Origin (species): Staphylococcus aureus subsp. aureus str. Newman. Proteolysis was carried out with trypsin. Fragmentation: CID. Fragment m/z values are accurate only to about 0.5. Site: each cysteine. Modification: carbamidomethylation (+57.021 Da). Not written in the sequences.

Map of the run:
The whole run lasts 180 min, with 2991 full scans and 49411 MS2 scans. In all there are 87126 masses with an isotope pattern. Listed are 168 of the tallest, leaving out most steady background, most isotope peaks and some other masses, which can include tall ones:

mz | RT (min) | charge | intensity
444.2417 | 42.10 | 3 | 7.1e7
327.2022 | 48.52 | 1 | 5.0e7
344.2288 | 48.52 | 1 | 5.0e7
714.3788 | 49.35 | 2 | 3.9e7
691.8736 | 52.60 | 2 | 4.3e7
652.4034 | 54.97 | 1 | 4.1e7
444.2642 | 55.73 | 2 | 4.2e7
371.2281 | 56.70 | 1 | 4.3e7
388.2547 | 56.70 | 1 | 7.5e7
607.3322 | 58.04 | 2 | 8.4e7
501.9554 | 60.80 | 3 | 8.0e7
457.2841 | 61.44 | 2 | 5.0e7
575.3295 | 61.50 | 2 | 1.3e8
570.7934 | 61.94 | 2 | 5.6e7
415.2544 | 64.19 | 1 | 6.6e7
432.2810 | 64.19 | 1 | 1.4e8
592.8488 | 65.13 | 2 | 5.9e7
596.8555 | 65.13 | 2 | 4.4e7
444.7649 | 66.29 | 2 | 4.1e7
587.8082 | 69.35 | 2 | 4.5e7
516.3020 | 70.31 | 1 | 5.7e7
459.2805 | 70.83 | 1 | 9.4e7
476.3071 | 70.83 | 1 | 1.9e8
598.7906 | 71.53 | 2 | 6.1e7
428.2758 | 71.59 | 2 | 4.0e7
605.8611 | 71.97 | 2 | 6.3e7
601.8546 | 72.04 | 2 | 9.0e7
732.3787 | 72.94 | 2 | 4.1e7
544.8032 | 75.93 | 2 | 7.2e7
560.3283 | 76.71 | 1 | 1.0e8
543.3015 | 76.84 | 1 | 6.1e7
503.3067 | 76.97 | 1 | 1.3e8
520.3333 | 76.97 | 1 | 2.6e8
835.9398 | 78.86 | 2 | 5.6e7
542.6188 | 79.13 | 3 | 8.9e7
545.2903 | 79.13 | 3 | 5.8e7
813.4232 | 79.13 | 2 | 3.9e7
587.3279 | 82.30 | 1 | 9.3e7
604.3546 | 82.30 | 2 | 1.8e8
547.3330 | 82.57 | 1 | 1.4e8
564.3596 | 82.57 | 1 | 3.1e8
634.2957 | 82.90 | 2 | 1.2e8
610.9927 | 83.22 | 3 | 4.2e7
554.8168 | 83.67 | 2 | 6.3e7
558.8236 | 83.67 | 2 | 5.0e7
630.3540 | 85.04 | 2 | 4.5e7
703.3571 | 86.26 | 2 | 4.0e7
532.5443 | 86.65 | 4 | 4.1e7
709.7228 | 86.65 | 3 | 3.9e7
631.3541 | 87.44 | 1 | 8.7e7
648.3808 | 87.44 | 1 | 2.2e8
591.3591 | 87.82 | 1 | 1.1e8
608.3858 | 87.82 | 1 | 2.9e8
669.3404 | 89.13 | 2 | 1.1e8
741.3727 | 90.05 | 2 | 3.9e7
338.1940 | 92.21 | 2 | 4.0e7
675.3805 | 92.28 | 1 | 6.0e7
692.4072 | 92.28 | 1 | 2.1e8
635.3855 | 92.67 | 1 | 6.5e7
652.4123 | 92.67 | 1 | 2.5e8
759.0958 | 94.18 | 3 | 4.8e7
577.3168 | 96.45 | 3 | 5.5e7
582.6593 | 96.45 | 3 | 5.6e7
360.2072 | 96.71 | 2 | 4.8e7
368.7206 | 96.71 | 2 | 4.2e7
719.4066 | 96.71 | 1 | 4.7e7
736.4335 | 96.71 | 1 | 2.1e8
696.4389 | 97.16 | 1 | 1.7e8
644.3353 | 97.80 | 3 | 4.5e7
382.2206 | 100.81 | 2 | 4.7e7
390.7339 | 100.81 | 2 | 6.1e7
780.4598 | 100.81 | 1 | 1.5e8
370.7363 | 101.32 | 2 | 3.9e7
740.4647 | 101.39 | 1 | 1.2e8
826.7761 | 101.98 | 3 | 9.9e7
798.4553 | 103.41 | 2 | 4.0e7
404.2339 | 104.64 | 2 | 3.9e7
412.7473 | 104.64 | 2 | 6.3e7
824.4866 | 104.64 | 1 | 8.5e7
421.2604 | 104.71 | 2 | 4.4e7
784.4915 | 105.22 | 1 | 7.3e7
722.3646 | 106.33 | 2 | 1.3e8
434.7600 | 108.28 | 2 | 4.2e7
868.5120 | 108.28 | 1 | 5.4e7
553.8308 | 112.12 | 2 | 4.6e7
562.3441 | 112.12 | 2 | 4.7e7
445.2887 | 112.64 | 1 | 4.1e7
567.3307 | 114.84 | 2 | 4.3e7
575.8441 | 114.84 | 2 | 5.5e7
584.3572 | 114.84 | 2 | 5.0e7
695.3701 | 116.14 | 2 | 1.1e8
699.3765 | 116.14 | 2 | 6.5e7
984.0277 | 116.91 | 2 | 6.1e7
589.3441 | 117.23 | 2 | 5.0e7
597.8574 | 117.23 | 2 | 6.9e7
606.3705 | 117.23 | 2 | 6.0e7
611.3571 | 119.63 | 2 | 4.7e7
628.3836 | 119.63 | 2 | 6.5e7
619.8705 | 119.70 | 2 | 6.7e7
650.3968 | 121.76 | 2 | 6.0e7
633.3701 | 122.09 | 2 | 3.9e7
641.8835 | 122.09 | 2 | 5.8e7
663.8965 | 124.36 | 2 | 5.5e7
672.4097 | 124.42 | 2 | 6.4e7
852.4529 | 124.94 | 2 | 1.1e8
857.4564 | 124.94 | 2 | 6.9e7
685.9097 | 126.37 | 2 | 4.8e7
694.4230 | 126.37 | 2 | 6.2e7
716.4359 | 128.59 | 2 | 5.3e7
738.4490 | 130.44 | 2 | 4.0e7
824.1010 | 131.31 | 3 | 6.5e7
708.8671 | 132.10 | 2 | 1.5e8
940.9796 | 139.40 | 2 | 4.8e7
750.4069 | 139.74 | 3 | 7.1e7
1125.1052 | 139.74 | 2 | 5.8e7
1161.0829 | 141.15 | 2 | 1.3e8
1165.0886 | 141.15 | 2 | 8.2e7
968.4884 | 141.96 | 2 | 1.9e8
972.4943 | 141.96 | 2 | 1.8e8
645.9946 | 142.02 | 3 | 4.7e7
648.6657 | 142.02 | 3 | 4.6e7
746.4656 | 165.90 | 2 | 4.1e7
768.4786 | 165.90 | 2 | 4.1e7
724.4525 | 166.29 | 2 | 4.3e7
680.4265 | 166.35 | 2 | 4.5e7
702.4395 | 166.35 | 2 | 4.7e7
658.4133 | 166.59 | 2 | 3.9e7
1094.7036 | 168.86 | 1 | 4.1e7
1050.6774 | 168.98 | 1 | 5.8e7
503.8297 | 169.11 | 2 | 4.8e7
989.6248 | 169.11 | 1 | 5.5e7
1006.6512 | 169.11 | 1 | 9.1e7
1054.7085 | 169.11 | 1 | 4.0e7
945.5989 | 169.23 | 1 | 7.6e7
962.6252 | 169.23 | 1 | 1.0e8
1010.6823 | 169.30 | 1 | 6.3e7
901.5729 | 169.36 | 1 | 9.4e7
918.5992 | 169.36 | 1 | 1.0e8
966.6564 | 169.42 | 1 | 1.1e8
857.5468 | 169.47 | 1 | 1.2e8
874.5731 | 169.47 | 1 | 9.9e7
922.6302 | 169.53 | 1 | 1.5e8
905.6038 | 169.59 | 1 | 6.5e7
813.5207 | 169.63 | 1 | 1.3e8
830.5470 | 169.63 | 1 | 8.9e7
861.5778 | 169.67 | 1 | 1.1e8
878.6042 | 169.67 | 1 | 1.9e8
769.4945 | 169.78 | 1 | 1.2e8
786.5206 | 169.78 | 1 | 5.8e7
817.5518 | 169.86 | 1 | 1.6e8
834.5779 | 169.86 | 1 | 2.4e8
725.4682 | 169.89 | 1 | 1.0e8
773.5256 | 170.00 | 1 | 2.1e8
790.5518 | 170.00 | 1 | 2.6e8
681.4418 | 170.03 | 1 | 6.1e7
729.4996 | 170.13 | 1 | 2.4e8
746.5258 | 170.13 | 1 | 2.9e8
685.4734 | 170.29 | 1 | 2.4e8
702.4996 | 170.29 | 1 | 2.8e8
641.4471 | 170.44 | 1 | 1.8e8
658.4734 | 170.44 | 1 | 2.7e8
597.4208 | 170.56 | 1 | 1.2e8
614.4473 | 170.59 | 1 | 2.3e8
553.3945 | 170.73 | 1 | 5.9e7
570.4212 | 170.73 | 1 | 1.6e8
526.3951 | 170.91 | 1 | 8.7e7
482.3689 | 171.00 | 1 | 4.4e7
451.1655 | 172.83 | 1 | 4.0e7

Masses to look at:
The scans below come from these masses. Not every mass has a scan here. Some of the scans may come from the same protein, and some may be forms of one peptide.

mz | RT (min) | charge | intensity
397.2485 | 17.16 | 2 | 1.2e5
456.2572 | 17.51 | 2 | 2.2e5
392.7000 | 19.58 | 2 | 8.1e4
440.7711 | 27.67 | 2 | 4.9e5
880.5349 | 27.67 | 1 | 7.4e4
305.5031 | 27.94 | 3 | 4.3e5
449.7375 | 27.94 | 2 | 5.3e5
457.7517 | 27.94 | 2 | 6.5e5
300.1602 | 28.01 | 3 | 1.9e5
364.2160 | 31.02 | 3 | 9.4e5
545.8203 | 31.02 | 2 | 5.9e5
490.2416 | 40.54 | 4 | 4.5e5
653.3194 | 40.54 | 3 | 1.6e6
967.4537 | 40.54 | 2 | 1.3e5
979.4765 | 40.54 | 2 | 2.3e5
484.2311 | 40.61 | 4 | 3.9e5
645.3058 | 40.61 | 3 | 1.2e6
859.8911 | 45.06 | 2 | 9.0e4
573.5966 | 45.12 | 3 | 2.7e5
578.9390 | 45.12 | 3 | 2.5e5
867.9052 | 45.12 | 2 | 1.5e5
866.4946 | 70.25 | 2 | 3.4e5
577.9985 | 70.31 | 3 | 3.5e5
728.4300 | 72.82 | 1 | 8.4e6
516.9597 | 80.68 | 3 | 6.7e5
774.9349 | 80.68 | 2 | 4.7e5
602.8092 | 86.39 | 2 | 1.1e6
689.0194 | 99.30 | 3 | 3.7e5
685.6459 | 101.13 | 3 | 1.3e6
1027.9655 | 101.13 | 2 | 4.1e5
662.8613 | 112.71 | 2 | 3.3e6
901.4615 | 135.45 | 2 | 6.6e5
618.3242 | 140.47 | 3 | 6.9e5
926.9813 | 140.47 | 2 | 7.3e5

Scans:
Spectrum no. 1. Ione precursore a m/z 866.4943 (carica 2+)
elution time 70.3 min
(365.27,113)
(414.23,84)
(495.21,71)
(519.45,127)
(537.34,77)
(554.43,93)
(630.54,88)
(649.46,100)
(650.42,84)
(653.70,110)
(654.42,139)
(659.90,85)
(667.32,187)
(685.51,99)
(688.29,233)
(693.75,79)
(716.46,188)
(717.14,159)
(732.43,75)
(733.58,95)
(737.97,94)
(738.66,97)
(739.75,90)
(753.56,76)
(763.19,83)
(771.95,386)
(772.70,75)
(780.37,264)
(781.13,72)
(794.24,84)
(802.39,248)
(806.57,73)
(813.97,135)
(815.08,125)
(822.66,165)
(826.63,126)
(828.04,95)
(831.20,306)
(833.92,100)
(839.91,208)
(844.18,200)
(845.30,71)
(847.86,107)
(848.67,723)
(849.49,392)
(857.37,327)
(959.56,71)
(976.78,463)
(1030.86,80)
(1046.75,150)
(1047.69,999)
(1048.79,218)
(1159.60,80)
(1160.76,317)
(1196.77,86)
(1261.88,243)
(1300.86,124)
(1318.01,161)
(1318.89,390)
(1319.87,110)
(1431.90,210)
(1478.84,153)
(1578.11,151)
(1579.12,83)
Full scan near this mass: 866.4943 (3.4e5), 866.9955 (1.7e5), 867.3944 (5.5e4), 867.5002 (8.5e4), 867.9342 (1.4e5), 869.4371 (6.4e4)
Sequence: ATQLGTIANETIK(+8.01)EVK(+8.01) 99%
Source protein: Uncharacterized protein (NWMN_1645, A0A0H3K8U0)
Matched peaks:
365.27	y3-H2O
414.23	b4
519.45	y4
554.43	b6-H2O
659.90	y12++
685.51	b7
716.46	y13++ or y6-NH3
733.58	y6
831.20	y15++
857.37	p-H2O++
959.56	y8-NH3
976.78	y8
1047.69	y9
1048.79	y9 13C
1160.76	y10
1196.77	b12-NH3
1261.88	y11
1300.86	y12-H2O
1318.89	y12
1319.87	y12 13C
1431.90	y13
1478.84	b14
1578.11	b15
1579.12	b15 13C

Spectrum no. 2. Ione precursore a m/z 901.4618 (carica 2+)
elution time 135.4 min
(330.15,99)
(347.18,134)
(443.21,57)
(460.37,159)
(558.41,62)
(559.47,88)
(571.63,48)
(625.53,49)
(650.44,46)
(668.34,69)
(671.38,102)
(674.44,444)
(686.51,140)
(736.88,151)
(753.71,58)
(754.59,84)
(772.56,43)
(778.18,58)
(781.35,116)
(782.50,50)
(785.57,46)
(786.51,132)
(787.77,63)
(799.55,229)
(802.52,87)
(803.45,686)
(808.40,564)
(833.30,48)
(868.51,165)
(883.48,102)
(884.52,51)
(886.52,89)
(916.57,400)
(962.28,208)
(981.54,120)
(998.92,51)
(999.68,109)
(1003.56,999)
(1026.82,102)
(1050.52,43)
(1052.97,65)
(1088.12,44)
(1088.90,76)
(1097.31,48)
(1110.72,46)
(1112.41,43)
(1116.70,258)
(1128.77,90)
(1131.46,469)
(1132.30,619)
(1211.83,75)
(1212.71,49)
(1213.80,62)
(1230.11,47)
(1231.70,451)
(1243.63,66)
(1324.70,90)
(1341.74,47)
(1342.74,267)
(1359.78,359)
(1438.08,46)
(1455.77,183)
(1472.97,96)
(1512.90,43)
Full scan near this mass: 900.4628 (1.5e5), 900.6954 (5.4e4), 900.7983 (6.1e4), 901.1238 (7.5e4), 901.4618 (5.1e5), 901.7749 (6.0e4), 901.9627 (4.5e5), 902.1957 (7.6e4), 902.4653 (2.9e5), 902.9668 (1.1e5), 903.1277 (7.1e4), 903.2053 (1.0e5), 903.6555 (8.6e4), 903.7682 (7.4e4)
Sequence: SEIIQDLSLEDVLGDR 99%
Source protein: DNA topoisomerase 4 subunit A (parC, P0C1U9)
Matched peaks:
330.15	b3 or y3-NH3
347.18	y3
460.37	y4
559.47	y5
668.34	b6-H2O
671.38	y12-H2O++
674.44	y6
686.51	b6
736.88	y13++
781.35	b7-H2O
786.51	y7-NH3
799.55	b7
803.45	y7
868.51	b8-H2O
886.52	b8
916.57	y8
981.54	b9-H2O
999.68	b9
1003.56	y9
1110.72	b10-H2O
1116.70	y10
1128.77	b10
1213.80	y11-H2O
1231.70	y11
1243.63	b11
1324.70	b12-H2O
1341.74	y12-H2O
1342.74	b12
1359.78	y12
1455.77	b13
1472.97	y13
1512.90	b14

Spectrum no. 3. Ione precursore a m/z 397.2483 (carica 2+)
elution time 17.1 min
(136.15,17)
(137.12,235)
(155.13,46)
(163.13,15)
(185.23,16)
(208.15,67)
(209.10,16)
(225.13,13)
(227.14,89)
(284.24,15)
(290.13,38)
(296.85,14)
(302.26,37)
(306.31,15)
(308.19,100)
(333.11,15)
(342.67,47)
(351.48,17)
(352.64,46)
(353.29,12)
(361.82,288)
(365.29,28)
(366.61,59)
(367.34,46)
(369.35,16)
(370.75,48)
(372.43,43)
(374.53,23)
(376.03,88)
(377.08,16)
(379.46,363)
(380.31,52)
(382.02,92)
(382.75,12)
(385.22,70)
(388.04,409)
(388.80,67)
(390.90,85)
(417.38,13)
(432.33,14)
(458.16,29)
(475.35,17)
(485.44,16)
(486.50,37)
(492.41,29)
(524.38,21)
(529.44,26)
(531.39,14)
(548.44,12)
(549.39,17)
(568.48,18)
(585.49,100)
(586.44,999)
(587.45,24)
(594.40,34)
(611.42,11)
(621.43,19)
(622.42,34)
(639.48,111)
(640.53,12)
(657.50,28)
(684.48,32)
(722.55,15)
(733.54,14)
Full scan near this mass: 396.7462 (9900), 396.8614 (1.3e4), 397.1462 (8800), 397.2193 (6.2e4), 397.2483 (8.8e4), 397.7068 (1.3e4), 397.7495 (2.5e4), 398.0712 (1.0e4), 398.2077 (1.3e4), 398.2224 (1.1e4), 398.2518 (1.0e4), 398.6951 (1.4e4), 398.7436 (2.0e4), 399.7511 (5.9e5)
Sequence: AK(+8.01)GNLFK(+8.01) 99%
Source protein: Uncharacterized protein (NWMN_1645, A0A0H3K8U0)
Matched peaks:
137.12	y1-H2O
155.13	y1
208.15	b2
302.26	y2
361.82	y6++
379.46	b4
380.31	b4 13C
388.04	p-H2O++
492.41	b5
529.44	y4
586.44	y5
587.45	y5 13C
622.42	b6-NH3
639.48	b6
640.53	b6 13C

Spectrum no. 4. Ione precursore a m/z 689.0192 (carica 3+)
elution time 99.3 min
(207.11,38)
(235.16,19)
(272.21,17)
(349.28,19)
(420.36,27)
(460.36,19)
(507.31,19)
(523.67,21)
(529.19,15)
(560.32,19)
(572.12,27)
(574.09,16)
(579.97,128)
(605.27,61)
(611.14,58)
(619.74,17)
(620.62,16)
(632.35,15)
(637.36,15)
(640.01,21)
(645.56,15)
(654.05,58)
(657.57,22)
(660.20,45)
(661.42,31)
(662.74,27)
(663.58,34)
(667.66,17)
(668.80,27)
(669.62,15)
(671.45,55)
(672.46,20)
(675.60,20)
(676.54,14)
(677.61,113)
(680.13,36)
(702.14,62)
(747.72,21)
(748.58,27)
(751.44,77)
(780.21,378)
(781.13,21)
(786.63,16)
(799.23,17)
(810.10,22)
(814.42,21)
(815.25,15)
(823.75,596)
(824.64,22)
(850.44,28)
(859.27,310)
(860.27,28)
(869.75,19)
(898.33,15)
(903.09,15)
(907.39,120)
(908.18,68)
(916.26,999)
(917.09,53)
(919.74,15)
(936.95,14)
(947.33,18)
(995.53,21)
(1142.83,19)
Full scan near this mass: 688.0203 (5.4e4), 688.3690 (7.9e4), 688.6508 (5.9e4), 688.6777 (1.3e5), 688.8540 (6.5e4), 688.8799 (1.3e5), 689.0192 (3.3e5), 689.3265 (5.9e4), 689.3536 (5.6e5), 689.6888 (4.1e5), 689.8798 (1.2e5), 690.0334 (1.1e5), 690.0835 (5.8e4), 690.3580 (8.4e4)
Sequence: SFNASGVEDIGLKDGDSLLK 99%
Source protein: DNA topoisomerase 4 subunit A (parC, P0C1U9)
Matched peaks:
207.11	a2
420.36	b4
523.67	y10++
579.97	y11++
663.58	b7
702.14	y13++
780.21	y15++
823.75	y16++
859.27	y17++
907.39	b9 or y18-H2O++
916.26	y18++

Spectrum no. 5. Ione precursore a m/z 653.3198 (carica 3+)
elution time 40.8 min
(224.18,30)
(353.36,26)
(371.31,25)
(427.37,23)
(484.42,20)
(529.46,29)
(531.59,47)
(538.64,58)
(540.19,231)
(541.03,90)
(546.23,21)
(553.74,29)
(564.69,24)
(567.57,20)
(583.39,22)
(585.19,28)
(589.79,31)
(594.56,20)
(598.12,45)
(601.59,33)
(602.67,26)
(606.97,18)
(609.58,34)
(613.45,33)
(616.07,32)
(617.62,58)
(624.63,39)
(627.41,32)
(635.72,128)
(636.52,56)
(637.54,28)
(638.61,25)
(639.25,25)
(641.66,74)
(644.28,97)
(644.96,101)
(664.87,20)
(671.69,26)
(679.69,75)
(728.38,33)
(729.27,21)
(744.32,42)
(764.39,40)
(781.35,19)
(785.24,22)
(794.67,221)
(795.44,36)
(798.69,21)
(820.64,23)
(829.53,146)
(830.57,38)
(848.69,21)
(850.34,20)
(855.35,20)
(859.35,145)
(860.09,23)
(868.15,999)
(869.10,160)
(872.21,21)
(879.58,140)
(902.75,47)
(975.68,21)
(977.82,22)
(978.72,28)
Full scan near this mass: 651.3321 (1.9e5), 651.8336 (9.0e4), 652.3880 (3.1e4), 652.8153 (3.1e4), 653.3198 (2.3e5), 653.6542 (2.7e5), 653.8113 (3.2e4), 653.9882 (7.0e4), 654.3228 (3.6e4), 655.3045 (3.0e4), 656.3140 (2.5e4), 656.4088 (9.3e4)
Sequence: SK(+8.01)FTEYDNK(+8.01)TDESIEK(+8.01) 99%
Source protein: Uncharacterized protein (NWMN_1645, A0A0H3K8U0)
Matched peaks:
224.18	b2
371.31	b3
484.42	y4
540.19	y9++
583.39	b5-H2O
598.12	y10++
613.45	y5
616.07	b10++
728.38	y6
764.39	b6
794.67	y13++
829.53	y7
830.57	y7 13C
859.35	y14-H2O++ or y14-NH3++
868.15	y14++
879.58	b7

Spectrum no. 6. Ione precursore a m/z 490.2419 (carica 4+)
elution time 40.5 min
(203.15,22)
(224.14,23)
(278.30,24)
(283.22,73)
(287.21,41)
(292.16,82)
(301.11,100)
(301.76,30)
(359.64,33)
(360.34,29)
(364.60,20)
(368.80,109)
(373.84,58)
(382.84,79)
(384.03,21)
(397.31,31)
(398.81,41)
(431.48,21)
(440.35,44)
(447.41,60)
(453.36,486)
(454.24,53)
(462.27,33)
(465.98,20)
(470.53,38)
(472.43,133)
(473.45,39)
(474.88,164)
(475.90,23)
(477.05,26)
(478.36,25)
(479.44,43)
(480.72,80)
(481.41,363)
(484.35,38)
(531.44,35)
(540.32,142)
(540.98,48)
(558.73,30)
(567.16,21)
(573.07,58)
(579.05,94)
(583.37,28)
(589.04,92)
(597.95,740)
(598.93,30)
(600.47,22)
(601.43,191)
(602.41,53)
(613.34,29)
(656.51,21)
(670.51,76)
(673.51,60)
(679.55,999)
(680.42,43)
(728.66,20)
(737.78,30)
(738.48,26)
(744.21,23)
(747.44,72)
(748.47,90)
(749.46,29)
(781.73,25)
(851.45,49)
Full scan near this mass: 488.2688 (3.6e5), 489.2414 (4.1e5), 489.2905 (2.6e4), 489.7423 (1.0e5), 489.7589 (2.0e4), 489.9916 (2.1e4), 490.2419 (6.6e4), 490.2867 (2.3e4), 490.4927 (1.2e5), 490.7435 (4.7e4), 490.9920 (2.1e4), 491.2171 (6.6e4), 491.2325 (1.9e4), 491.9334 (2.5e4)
The same neutral mass as scan 5, in a different charge state and at about the same time. Shared peaks include scan 5's b2, y4, y5, y9++ and y10++.
Sequence: SK(+8.01)FTEYDNK(+8.01)TDESIEK(+8.01) 99%
Source protein: Uncharacterized protein (NWMN_1645, A0A0H3K8U0)
Matched peaks:
224.14	b2
292.16	b5-H2O++
301.11	b5++
397.31	y3
453.36	y11+++
472.43	b4
473.45	b4 13C
484.35	y4
540.32	y9++
579.05	y14+++
589.04	y10-H2O++
597.95	y10++
601.43	b5
602.41	b5 13C
613.34	y5
679.55	y11++

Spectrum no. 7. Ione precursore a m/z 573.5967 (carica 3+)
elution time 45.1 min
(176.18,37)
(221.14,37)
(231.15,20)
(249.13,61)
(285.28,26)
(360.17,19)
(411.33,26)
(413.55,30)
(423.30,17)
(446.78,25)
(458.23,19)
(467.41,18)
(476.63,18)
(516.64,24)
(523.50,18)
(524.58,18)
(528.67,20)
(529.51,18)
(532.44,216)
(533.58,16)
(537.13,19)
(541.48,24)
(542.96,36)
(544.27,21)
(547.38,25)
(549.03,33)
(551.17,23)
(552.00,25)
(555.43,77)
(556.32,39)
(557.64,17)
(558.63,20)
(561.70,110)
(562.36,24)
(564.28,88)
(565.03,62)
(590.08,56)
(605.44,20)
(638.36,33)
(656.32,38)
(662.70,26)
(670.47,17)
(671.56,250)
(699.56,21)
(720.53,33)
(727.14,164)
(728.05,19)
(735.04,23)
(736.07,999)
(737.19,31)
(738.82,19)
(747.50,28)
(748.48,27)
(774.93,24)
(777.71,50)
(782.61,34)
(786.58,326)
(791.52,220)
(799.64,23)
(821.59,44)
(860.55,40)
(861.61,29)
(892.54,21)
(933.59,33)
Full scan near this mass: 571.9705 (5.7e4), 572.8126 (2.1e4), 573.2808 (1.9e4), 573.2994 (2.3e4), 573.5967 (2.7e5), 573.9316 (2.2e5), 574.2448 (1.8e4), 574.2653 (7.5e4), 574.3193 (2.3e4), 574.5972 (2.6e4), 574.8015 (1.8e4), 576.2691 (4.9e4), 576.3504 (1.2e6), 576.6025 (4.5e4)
Sequence: FTEYDNKTDESIEK 99%
Source protein: Uncharacterized protein (NWMN_1645, A0A0H3K8U0)
Matched peaks:
221.14	a2
249.13	b2
411.33	y7++
532.44	y9++
541.48	b4
590.08	y10++
605.44	y5
638.36	b5-H2O
656.32	b5
671.56	y11++
720.53	y6
727.14	y12-H2O++
736.07	y12++
786.58	y13++
821.59	y7

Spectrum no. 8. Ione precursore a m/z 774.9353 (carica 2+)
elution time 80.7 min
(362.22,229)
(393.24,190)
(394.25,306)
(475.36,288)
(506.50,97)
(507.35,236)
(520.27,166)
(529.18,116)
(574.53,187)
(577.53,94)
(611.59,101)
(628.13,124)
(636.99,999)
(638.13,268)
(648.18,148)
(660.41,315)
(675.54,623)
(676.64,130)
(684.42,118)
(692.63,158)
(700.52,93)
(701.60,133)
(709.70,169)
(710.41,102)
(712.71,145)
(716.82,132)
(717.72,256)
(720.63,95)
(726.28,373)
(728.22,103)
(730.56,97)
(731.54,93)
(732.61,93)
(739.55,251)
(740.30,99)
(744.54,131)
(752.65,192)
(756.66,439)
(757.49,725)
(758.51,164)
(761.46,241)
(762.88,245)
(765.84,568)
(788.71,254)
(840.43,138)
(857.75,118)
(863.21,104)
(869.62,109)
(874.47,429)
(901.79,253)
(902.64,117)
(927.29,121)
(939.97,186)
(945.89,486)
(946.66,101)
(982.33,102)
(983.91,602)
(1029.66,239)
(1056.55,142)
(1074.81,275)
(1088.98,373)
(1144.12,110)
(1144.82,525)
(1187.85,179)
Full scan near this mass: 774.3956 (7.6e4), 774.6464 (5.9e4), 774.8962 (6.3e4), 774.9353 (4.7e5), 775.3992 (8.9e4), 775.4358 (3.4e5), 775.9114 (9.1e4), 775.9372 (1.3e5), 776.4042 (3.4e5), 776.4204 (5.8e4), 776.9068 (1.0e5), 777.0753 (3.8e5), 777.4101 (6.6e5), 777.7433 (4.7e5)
Sequence: FEKDQLITVITNK 99%
Source protein: DNA topoisomerase 4 subunit A (parC, P0C1U9)
Matched peaks:
362.22	y3
475.36	y4
520.27	b4
574.53	y5
636.99	y11++
675.54	y6
676.64	y6 13C
701.60	y12++
744.54	b6-NH3
761.46	b6
765.84	p-H2O++
788.71	y7
874.47	b7
901.79	y8
902.64	y8 13C
1029.66	y9
1074.81	b9
1144.82	y10
1187.85	b10

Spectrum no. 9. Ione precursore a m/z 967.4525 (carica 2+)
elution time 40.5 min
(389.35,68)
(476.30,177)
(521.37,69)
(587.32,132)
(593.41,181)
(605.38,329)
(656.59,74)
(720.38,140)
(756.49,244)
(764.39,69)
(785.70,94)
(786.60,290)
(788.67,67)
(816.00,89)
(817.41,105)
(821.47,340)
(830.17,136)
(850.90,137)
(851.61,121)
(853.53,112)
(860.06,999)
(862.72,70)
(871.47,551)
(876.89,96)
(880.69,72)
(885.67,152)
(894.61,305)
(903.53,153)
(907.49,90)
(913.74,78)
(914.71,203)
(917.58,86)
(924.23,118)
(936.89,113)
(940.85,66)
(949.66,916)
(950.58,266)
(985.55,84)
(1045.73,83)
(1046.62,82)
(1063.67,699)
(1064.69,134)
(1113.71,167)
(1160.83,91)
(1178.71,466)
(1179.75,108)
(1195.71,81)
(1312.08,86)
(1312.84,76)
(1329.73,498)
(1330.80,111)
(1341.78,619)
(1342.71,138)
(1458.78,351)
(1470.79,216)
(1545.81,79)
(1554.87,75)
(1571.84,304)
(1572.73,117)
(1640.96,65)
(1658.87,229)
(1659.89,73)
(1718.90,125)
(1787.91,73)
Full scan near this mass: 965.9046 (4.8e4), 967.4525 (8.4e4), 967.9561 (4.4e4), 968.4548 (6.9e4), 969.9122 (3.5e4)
Against scan 7, the neutral mass is about 215.12 Da heavier. The peaks in common include that scan's y5, y6, y7 and y13++. Shifted by that mass: scan 7's b4 to 756.49 (b6 here), b5 to 871.47 (b7 here).
Sequence: SKFTEYDNKTDESIEK 99%
Source protein: Uncharacterized protein (NWMN_1645, A0A0H3K8U0)
Matched peaks:
389.35	y3
476.30	y4
593.41	b5
605.38	y5
656.59	b11-H2O++
720.38	y6
756.49	b6
786.60	y13++
821.47	y7
830.17	b14++
853.53	b7-H2O
860.06	y14++
871.47	b7
894.61	b15++
924.23	y15++
949.66	y8
950.58	y8 13C
985.55	b8
1045.73	y9-H2O
1063.67	y9
1064.69	y9 13C
1113.71	b9
1178.71	y10
1179.75	y10 13C
1329.73	b11
1330.80	b11 13C
1341.78	y11
1342.71	y11 13C
1458.78	b12
1470.79	y12
1545.81	b13
1554.87	y13-NH3
1571.84	y13
1572.73	y13 13C
1640.96	b14-H2O
1658.87	b14
1659.89	b14 13C
1718.90	y14
1787.91	b15

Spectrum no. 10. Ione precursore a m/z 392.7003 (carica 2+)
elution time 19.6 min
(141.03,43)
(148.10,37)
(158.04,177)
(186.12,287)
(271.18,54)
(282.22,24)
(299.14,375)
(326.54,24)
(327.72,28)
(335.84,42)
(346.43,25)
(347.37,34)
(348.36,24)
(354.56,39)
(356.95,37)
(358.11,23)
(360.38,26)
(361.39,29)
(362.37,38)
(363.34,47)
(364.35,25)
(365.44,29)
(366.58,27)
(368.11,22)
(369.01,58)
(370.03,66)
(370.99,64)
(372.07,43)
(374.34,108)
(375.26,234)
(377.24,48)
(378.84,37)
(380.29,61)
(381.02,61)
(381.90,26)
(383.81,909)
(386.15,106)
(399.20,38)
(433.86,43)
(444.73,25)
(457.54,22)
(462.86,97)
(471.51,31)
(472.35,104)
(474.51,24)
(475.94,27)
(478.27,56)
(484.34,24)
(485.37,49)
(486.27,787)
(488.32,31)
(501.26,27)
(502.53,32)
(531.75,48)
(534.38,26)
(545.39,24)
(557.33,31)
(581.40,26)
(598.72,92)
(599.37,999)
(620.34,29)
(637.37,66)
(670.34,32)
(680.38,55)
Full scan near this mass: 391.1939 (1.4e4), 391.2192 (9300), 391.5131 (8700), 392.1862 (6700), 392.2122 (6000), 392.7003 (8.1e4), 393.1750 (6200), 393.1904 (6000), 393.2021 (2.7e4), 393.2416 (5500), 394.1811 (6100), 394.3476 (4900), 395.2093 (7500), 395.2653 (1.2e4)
Sequence: NALSDK(+8.01)E 99%
Source protein: Uncharacterized protein (NWMN_1645, A0A0H3K8U0)
Matched peaks:
148.10	y1
158.04	a2
186.12	b2
271.18	a3
282.22	b3-NH3
299.14	b3
383.81	p-H2O++
386.15	b4
399.20	y3
486.27	y4
501.26	b5
599.37	y5
620.34	b6-NH3
637.37	b6
670.34	y6

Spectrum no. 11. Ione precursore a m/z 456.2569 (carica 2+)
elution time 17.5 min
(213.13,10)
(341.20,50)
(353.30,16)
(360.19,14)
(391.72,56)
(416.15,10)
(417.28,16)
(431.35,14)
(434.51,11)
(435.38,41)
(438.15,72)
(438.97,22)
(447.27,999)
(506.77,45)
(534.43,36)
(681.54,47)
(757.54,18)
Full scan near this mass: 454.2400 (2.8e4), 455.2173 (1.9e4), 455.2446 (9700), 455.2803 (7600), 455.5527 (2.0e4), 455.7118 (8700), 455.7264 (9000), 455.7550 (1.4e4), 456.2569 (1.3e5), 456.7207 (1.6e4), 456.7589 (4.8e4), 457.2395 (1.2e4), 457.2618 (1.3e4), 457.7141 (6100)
Sequence: ETFVNR(+10.01)K(+8.01) 99%
Source protein: Uncharacterized protein (NWMN_1820, A0A0H3KHI4)
Matched peaks:
341.20	y5++
391.72	y6++
435.38	y3
447.27	p-H2O++
534.43	y4
681.54	y5
757.54	b6

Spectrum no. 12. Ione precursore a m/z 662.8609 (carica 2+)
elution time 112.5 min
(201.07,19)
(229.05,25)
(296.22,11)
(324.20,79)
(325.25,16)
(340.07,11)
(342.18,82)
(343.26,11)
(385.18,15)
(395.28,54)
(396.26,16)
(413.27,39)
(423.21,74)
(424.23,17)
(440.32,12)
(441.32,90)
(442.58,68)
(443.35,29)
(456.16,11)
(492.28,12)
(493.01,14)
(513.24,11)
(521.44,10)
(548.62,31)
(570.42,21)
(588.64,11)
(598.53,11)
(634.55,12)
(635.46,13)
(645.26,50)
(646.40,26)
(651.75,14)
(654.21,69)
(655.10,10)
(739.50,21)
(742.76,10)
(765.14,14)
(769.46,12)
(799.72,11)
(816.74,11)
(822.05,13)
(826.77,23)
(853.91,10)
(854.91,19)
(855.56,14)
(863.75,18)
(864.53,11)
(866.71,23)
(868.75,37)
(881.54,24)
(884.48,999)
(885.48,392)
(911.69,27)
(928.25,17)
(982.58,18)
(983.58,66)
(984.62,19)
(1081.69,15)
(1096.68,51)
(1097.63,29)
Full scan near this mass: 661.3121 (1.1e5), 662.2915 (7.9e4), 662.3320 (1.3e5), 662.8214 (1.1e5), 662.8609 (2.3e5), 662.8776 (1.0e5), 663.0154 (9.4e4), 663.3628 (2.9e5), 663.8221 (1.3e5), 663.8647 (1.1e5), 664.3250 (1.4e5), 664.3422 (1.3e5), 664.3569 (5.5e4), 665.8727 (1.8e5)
Sequence: EVLVPWEDLPK 99%
Source protein: Conserved virulence factor B (cvfB, Q99U93)
Matched peaks:
229.05	b2
324.20	b3-H2O
342.18	b3
413.27	a4
423.21	b4-H2O
424.23	b4-H2O 13C
441.32	b4
884.48	y7
885.48	y7 13C
983.58	y8
984.62	y8 13C
1096.68	y9
1097.63	y9 13C

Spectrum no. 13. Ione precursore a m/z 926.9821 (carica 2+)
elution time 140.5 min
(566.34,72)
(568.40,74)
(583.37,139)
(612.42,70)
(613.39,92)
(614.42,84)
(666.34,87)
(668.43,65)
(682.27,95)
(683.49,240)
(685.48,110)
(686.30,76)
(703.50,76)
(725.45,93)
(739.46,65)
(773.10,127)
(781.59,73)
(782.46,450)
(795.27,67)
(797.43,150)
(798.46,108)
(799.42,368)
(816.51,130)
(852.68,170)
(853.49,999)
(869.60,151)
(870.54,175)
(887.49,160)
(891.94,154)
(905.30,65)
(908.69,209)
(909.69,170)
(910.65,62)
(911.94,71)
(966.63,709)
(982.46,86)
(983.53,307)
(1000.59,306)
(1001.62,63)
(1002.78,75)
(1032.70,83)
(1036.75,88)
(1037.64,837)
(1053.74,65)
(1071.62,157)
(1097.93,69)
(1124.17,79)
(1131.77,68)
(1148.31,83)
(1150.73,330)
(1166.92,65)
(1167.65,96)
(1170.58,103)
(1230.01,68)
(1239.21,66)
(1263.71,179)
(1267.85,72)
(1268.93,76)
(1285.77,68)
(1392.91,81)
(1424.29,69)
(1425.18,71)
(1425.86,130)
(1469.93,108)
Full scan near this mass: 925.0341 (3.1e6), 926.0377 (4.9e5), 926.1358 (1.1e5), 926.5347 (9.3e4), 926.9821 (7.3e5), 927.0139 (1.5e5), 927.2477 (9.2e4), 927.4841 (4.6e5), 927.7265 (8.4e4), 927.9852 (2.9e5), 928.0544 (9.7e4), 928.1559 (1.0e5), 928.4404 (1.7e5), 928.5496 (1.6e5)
Sequence: MNSQELLAIAVDAIDNK(+8.01) 99%
Source protein: Ribosomal silencing factor RsfS (rsfS, A0A0H3K8T6)
Matched peaks:
568.40	y5
666.34	y6-NH3
683.49	y6
685.48	b6-H2O
703.50	b6
782.46	y7
799.42	b7-NH3
816.51	b7
852.68	y16-H2O++
853.49	y8
870.54	b8-NH3
887.49	b8
966.63	y9
983.53	b9-NH3
1000.59	b9
1001.62	b9 13C
1037.64	y10
1053.74	b10-H2O
1071.62	b10
1150.73	y11
1170.58	b11
1263.71	y12
1285.77	b12
1392.91	y13
1469.93	b14

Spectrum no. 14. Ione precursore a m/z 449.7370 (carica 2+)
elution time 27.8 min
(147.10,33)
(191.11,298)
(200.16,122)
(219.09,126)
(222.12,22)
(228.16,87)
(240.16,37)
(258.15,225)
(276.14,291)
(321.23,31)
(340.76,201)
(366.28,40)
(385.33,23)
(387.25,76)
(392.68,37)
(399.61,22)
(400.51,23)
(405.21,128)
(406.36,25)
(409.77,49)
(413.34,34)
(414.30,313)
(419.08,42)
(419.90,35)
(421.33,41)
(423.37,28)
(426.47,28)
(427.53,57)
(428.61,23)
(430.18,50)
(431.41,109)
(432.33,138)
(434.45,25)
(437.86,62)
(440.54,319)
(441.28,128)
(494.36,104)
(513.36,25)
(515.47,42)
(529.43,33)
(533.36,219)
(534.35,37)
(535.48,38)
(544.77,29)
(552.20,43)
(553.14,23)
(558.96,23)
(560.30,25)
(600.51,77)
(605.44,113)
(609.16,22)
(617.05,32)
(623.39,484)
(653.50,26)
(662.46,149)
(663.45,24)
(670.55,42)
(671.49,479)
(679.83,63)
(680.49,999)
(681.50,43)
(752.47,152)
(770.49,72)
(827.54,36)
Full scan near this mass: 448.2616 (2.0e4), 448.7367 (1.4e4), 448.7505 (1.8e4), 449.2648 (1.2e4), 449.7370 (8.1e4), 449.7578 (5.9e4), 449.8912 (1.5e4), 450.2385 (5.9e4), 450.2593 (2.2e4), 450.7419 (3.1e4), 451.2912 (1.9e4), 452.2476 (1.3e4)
Sequence: AFFKEEK 99%
Source protein: Uncharacterized protein (NWMN_1645, A0A0H3K8U0)
Matched peaks:
147.10	y1
191.11	a2
219.09	b2
258.15	y2-H2O or y4-H2O++
276.14	y2
340.76	y5++
366.28	b3
387.25	y3-H2O
405.21	y3
406.36	y3 13C
414.30	y6++
440.54	p-H2O++
494.36	b4
533.36	y4
534.35	y4 13C
605.44	b5-H2O
623.39	b5
662.46	y5-H2O
680.49	y5
681.50	y5 13C
752.47	b6
827.54	y6

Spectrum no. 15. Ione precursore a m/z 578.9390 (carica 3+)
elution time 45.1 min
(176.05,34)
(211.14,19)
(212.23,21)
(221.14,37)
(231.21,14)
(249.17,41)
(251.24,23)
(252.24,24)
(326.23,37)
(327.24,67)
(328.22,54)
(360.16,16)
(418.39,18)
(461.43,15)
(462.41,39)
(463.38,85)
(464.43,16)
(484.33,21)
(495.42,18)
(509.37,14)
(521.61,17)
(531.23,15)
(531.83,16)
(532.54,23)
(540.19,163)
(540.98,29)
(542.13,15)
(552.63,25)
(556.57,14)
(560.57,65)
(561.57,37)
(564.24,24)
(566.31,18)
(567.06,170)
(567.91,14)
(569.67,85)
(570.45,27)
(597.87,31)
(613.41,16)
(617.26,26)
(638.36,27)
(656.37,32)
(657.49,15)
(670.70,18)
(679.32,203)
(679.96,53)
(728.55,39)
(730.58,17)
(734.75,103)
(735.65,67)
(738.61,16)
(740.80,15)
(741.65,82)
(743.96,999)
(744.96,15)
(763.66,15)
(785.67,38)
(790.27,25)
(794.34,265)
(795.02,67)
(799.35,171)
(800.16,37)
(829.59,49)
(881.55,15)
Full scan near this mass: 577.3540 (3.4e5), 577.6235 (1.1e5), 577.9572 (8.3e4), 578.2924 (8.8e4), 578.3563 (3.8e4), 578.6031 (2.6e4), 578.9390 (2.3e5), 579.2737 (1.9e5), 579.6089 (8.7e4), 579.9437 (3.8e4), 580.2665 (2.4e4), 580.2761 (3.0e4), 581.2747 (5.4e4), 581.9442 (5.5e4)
Against scan 7, the neutral mass is about 16.03 Da heavier. Recurring here: scan 7's b2 and b5. Moved by the same mass, divided by the ion's charge: that scan's y9++ to 540.19, y10++ to 597.87, y11++ to 679.32, y12++ to 743.96, y13++ to 794.34.
Sequence: FTEYDNK(+8.01)TDESIEK(+8.01) 99%
Source protein: Uncharacterized protein (NWMN_1645, A0A0H3K8U0)
Matched peaks:
249.17	b2
484.33	y4
540.19	y9++
597.87	y10++
638.36	b5-H2O
656.37	b5
657.49	b5 13C
679.32	y11++
728.55	y6
743.96	y12++
794.34	y13++
829.59	y7

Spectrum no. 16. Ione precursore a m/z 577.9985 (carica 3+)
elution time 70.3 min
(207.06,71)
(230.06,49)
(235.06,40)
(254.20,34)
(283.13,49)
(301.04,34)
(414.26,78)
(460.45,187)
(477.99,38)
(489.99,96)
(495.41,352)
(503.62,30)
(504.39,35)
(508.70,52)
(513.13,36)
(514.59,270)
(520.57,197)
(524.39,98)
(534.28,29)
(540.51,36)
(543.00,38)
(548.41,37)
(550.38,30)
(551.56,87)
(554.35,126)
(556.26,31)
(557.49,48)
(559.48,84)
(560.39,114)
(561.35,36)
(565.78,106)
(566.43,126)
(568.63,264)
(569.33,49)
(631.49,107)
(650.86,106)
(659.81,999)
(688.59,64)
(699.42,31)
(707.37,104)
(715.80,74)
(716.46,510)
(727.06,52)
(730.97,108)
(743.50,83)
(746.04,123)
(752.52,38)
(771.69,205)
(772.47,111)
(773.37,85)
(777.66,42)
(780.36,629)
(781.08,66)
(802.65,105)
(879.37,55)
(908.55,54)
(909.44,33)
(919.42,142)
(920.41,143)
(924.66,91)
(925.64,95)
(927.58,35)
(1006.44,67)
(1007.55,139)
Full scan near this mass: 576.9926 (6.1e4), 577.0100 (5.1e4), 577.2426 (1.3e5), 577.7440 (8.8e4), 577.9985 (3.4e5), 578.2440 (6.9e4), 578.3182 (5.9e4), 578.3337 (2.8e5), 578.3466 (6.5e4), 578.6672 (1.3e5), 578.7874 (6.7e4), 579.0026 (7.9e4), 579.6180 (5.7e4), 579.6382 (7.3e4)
Sequence: ATQLGTIANETIK(+8.01)EVK(+8.01) 90%
Source protein: Uncharacterized protein (NWMN_1645, A0A0H3K8U0)
Matched peaks:
254.20	y2
283.13	b3-H2O
301.04	b3
414.26	b4
524.39	y9++
554.35	b6-H2O or y15+++
631.49	y11++
650.86	y12-H2O++
659.81	y12++
707.37	y13-H2O++
716.46	y13++
730.97	b14-H2O++
771.69	y14-H2O++
780.36	y14++

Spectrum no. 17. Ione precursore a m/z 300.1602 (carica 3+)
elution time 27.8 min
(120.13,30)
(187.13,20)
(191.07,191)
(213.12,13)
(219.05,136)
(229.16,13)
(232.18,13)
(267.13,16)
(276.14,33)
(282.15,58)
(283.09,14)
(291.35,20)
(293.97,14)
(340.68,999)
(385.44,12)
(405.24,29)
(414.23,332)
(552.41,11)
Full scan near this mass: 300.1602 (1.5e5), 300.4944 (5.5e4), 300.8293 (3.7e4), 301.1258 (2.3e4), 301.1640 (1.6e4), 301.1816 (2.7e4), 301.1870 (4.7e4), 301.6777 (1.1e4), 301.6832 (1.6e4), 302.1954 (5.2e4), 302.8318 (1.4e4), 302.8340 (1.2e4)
Same neutral mass as scan 14, in a different charge state and at about the same time. Recurring here: that scan's b2, y2, y3, y5++ and y6++.
Sequence: AFFKEEK 99%
Source protein: Uncharacterized protein (NWMN_1645, A0A0H3K8U0)
Matched peaks:
120.13	imm F
191.07	a2
219.05	b2
276.14	y2
340.68	y5++
405.24	y3
414.23	y6++

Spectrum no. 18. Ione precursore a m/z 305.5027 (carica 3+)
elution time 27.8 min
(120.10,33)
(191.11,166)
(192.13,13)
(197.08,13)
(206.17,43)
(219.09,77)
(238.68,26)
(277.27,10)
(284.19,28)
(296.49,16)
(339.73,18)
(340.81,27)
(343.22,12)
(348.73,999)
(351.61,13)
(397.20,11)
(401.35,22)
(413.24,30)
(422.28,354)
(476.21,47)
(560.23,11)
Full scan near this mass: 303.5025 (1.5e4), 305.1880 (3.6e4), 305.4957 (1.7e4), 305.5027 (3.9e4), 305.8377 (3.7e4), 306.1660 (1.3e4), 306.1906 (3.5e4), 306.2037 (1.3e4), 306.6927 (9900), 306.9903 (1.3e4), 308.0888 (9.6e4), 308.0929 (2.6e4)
Relative to scan 14, this peptide measures about 16.03 Da heavier. The peaks in common include that scan's b2. Moved by the same mass, divided by the ion's charge: scan 14's y5++ to 348.73, y6++ to 422.28.
Sequence: AFFK(+8.01)EEK(+8.01) 95%
Source protein: Uncharacterized protein (NWMN_1645, A0A0H3K8U0)
Matched peaks:
120.10	imm F
191.11	a2
219.09	b2
284.19	y2
348.73	y5++
413.24	y3
422.28	y6++

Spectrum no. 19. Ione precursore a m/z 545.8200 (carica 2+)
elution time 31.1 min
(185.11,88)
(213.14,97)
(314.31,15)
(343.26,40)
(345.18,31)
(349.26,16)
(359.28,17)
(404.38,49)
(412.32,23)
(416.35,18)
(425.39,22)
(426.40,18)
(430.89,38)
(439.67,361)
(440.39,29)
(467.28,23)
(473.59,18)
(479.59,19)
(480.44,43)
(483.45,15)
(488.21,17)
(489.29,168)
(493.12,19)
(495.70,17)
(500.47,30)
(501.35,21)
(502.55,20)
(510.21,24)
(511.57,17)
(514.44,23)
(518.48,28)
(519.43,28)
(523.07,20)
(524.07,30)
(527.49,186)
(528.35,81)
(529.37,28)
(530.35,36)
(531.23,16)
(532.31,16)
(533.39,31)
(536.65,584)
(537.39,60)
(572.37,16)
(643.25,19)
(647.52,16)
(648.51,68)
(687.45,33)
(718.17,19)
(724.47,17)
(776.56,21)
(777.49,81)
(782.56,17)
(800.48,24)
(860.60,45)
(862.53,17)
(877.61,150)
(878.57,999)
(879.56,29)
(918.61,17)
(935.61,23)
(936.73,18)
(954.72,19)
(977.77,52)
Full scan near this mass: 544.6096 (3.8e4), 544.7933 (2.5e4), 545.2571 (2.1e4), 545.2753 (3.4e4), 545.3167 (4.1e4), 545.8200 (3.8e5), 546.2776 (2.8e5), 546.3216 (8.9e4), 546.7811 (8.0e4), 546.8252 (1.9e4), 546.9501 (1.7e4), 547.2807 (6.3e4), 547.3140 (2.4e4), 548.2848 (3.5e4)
Sequence: IVTEEDLK(+8.01)K(+8.01) 99%
Source protein: Uncharacterized protein (NWMN_1645, A0A0H3K8U0)
Matched peaks:
185.11	a2
213.14	b2
404.38	y3
425.39	b4-H2O
439.67	y7++
489.29	y8++
519.43	y4
536.65	p-H2O++
648.51	y5
687.45	b6
777.49	y6
800.48	b7
860.60	y7-H2O
878.57	y7
879.56	y7 13C
977.77	y8

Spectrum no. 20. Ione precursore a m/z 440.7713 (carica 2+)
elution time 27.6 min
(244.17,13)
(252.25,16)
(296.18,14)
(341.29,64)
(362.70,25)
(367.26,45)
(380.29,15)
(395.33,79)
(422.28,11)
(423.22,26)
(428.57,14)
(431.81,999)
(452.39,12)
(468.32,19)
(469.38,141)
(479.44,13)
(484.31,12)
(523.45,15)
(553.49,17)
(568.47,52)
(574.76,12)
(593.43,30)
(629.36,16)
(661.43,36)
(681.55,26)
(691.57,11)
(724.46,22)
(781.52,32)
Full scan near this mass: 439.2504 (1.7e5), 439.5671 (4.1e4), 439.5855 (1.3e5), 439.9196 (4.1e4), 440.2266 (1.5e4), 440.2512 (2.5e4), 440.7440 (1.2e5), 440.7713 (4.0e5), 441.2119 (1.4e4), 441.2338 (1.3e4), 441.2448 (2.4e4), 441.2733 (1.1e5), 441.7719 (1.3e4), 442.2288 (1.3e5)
Sequence: QALVQSVK(+8.01) 99%
Source protein: Uncharacterized protein (NWMN_1820, A0A0H3KHI4)
Matched peaks:
341.29	y3
395.33	b4-NH3
431.81	p-H2O++
469.38	y4
568.47	y5
681.55	y6

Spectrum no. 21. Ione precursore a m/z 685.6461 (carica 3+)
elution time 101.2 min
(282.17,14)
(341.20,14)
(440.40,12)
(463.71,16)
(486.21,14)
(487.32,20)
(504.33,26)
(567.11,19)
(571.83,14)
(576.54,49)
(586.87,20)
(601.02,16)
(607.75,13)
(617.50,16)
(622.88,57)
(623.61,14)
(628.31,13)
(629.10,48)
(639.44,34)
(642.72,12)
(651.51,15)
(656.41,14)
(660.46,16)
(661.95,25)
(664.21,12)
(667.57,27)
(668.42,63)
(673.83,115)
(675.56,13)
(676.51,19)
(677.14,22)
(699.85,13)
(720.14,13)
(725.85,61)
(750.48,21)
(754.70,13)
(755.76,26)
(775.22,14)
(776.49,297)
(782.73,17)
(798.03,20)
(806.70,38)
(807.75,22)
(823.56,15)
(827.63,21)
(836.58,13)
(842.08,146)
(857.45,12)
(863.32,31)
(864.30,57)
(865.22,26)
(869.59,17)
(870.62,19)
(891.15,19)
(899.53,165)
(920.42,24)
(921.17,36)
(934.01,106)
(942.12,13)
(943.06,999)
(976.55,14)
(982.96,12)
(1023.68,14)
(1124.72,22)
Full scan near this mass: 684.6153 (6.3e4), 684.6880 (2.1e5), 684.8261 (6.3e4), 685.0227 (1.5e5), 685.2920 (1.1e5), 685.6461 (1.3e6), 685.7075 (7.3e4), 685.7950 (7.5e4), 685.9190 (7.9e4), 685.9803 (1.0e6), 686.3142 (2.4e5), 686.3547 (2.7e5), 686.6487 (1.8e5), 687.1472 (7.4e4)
Sequence: GISDMTDYFVVTHGNNER 99%
Source protein: Ribosomal silencing factor RsfS (rsfS, A0A0H3K8T6)
Matched peaks:
629.10	y16+++
668.42	y11++
725.85	y12++
776.49	y13++
842.08	y14++
899.53	y15++
934.01	y16-H2O++
943.06	y16++

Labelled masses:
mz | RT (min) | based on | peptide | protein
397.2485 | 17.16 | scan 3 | AK(+8.01)GNLFK(+8.01) | Uncharacterized protein (A0A0H3K8U0)
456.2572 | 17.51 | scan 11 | ETFVNR(+10.01)K(+8.01) | Uncharacterized protein (A0A0H3KHI4)
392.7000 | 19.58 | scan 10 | NALSDK(+8.01)E | Uncharacterized protein (A0A0H3K8U0)
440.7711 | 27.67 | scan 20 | QALVQSVK(+8.01) | Uncharacterized protein (A0A0H3KHI4)
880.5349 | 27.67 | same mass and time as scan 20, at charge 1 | QALVQSVK(+8.01) | Uncharacterized protein (A0A0H3KHI4)
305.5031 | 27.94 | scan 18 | AFFK(+8.01)EEK(+8.01) | Uncharacterized protein (A0A0H3K8U0)
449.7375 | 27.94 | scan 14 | AFFKEEK | Uncharacterized protein (A0A0H3K8U0)
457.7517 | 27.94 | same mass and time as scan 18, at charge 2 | AFFK(+8.01)EEK(+8.01) | Uncharacterized protein (A0A0H3K8U0)
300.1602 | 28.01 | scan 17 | AFFKEEK | Uncharacterized protein (A0A0H3K8U0)
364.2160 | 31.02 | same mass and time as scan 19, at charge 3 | IVTEEDLK(+8.01)K(+8.01) | Uncharacterized protein (A0A0H3K8U0)
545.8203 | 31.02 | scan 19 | IVTEEDLK(+8.01)K(+8.01) | Uncharacterized protein (A0A0H3K8U0)
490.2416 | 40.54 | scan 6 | SK(+8.01)FTEYDNK(+8.01)TDESIEK(+8.01) | Uncharacterized protein (A0A0H3K8U0)
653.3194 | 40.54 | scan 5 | SK(+8.01)FTEYDNK(+8.01)TDESIEK(+8.01) | Uncharacterized protein (A0A0H3K8U0)
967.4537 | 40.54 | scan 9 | SKFTEYDNKTDESIEK | Uncharacterized protein (A0A0H3K8U0)
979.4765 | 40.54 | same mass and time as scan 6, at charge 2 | SK(+8.01)FTEYDNK(+8.01)TDESIEK(+8.01) | Uncharacterized protein (A0A0H3K8U0)
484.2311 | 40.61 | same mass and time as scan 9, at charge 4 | SKFTEYDNKTDESIEK | Uncharacterized protein (A0A0H3K8U0)
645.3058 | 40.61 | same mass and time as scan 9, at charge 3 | SKFTEYDNKTDESIEK | Uncharacterized protein (A0A0H3K8U0)
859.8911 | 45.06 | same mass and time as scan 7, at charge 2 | FTEYDNKTDESIEK | Uncharacterized protein (A0A0H3K8U0)
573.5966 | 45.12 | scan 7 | FTEYDNKTDESIEK | Uncharacterized protein (A0A0H3K8U0)
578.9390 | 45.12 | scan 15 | FTEYDNK(+8.01)TDESIEK(+8.01) | Uncharacterized protein (A0A0H3K8U0)
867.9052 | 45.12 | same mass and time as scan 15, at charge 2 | FTEYDNK(+8.01)TDESIEK(+8.01) | Uncharacterized protein (A0A0H3K8U0)
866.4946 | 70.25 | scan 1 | ATQLGTIANETIK(+8.01)EVK(+8.01) | Uncharacterized protein (A0A0H3K8U0)
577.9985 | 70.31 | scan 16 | ATQLGTIANETIK(+8.01)EVK(+8.01) | Uncharacterized protein (A0A0H3K8U0)
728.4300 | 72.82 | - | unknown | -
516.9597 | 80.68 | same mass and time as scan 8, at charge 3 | FEKDQLITVITNK | parC
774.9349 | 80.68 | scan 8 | FEKDQLITVITNK | parC
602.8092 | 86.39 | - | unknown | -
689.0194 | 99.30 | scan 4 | SFNASGVEDIGLKDGDSLLK | parC
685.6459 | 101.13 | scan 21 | GISDMTDYFVVTHGNNER | rsfS
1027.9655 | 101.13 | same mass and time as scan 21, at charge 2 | GISDMTDYFVVTHGNNER | rsfS
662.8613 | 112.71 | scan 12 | EVLVPWEDLPK | cvfB
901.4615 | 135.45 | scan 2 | SEIIQDLSLEDVLGDR | parC
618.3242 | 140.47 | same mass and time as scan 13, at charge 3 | MNSQELLAIAVDAIDNK(+8.01) | rsfS
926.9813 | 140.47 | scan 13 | MNSQELLAIAVDAIDNK(+8.01) | rsfS

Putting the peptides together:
- Scans 1, 3, 5, 6, 7, 9, 10, 14, 15, 16, 17, 18 and 19: 7 peptides of Uncharacterized protein (NWMN_1645, A0A0H3K8U0). These scans cover residues 2-8, 53-68, 84-106, 123-131 and 134-140 of its 140 residues.
- Scans 2, 4 and 8: 3 peptides of DNA topoisomerase 4 subunit A (parC, P0C1U9). These scans cover residues 2-17, 520-539 and 648-660 of its 800 residues.
- Scans 11 and 20: 2 peptides of Uncharacterized protein (NWMN_1820, A0A0H3KHI4). These scans cover residues 28-35 and 82-88 of its 91 residues.
- Scans 13 and 21: 2 peptides of Ribosomal silencing factor RsfS (rsfS, A0A0H3K8T6). These scans cover residues 1-17 and 29-46 of its 117 residues.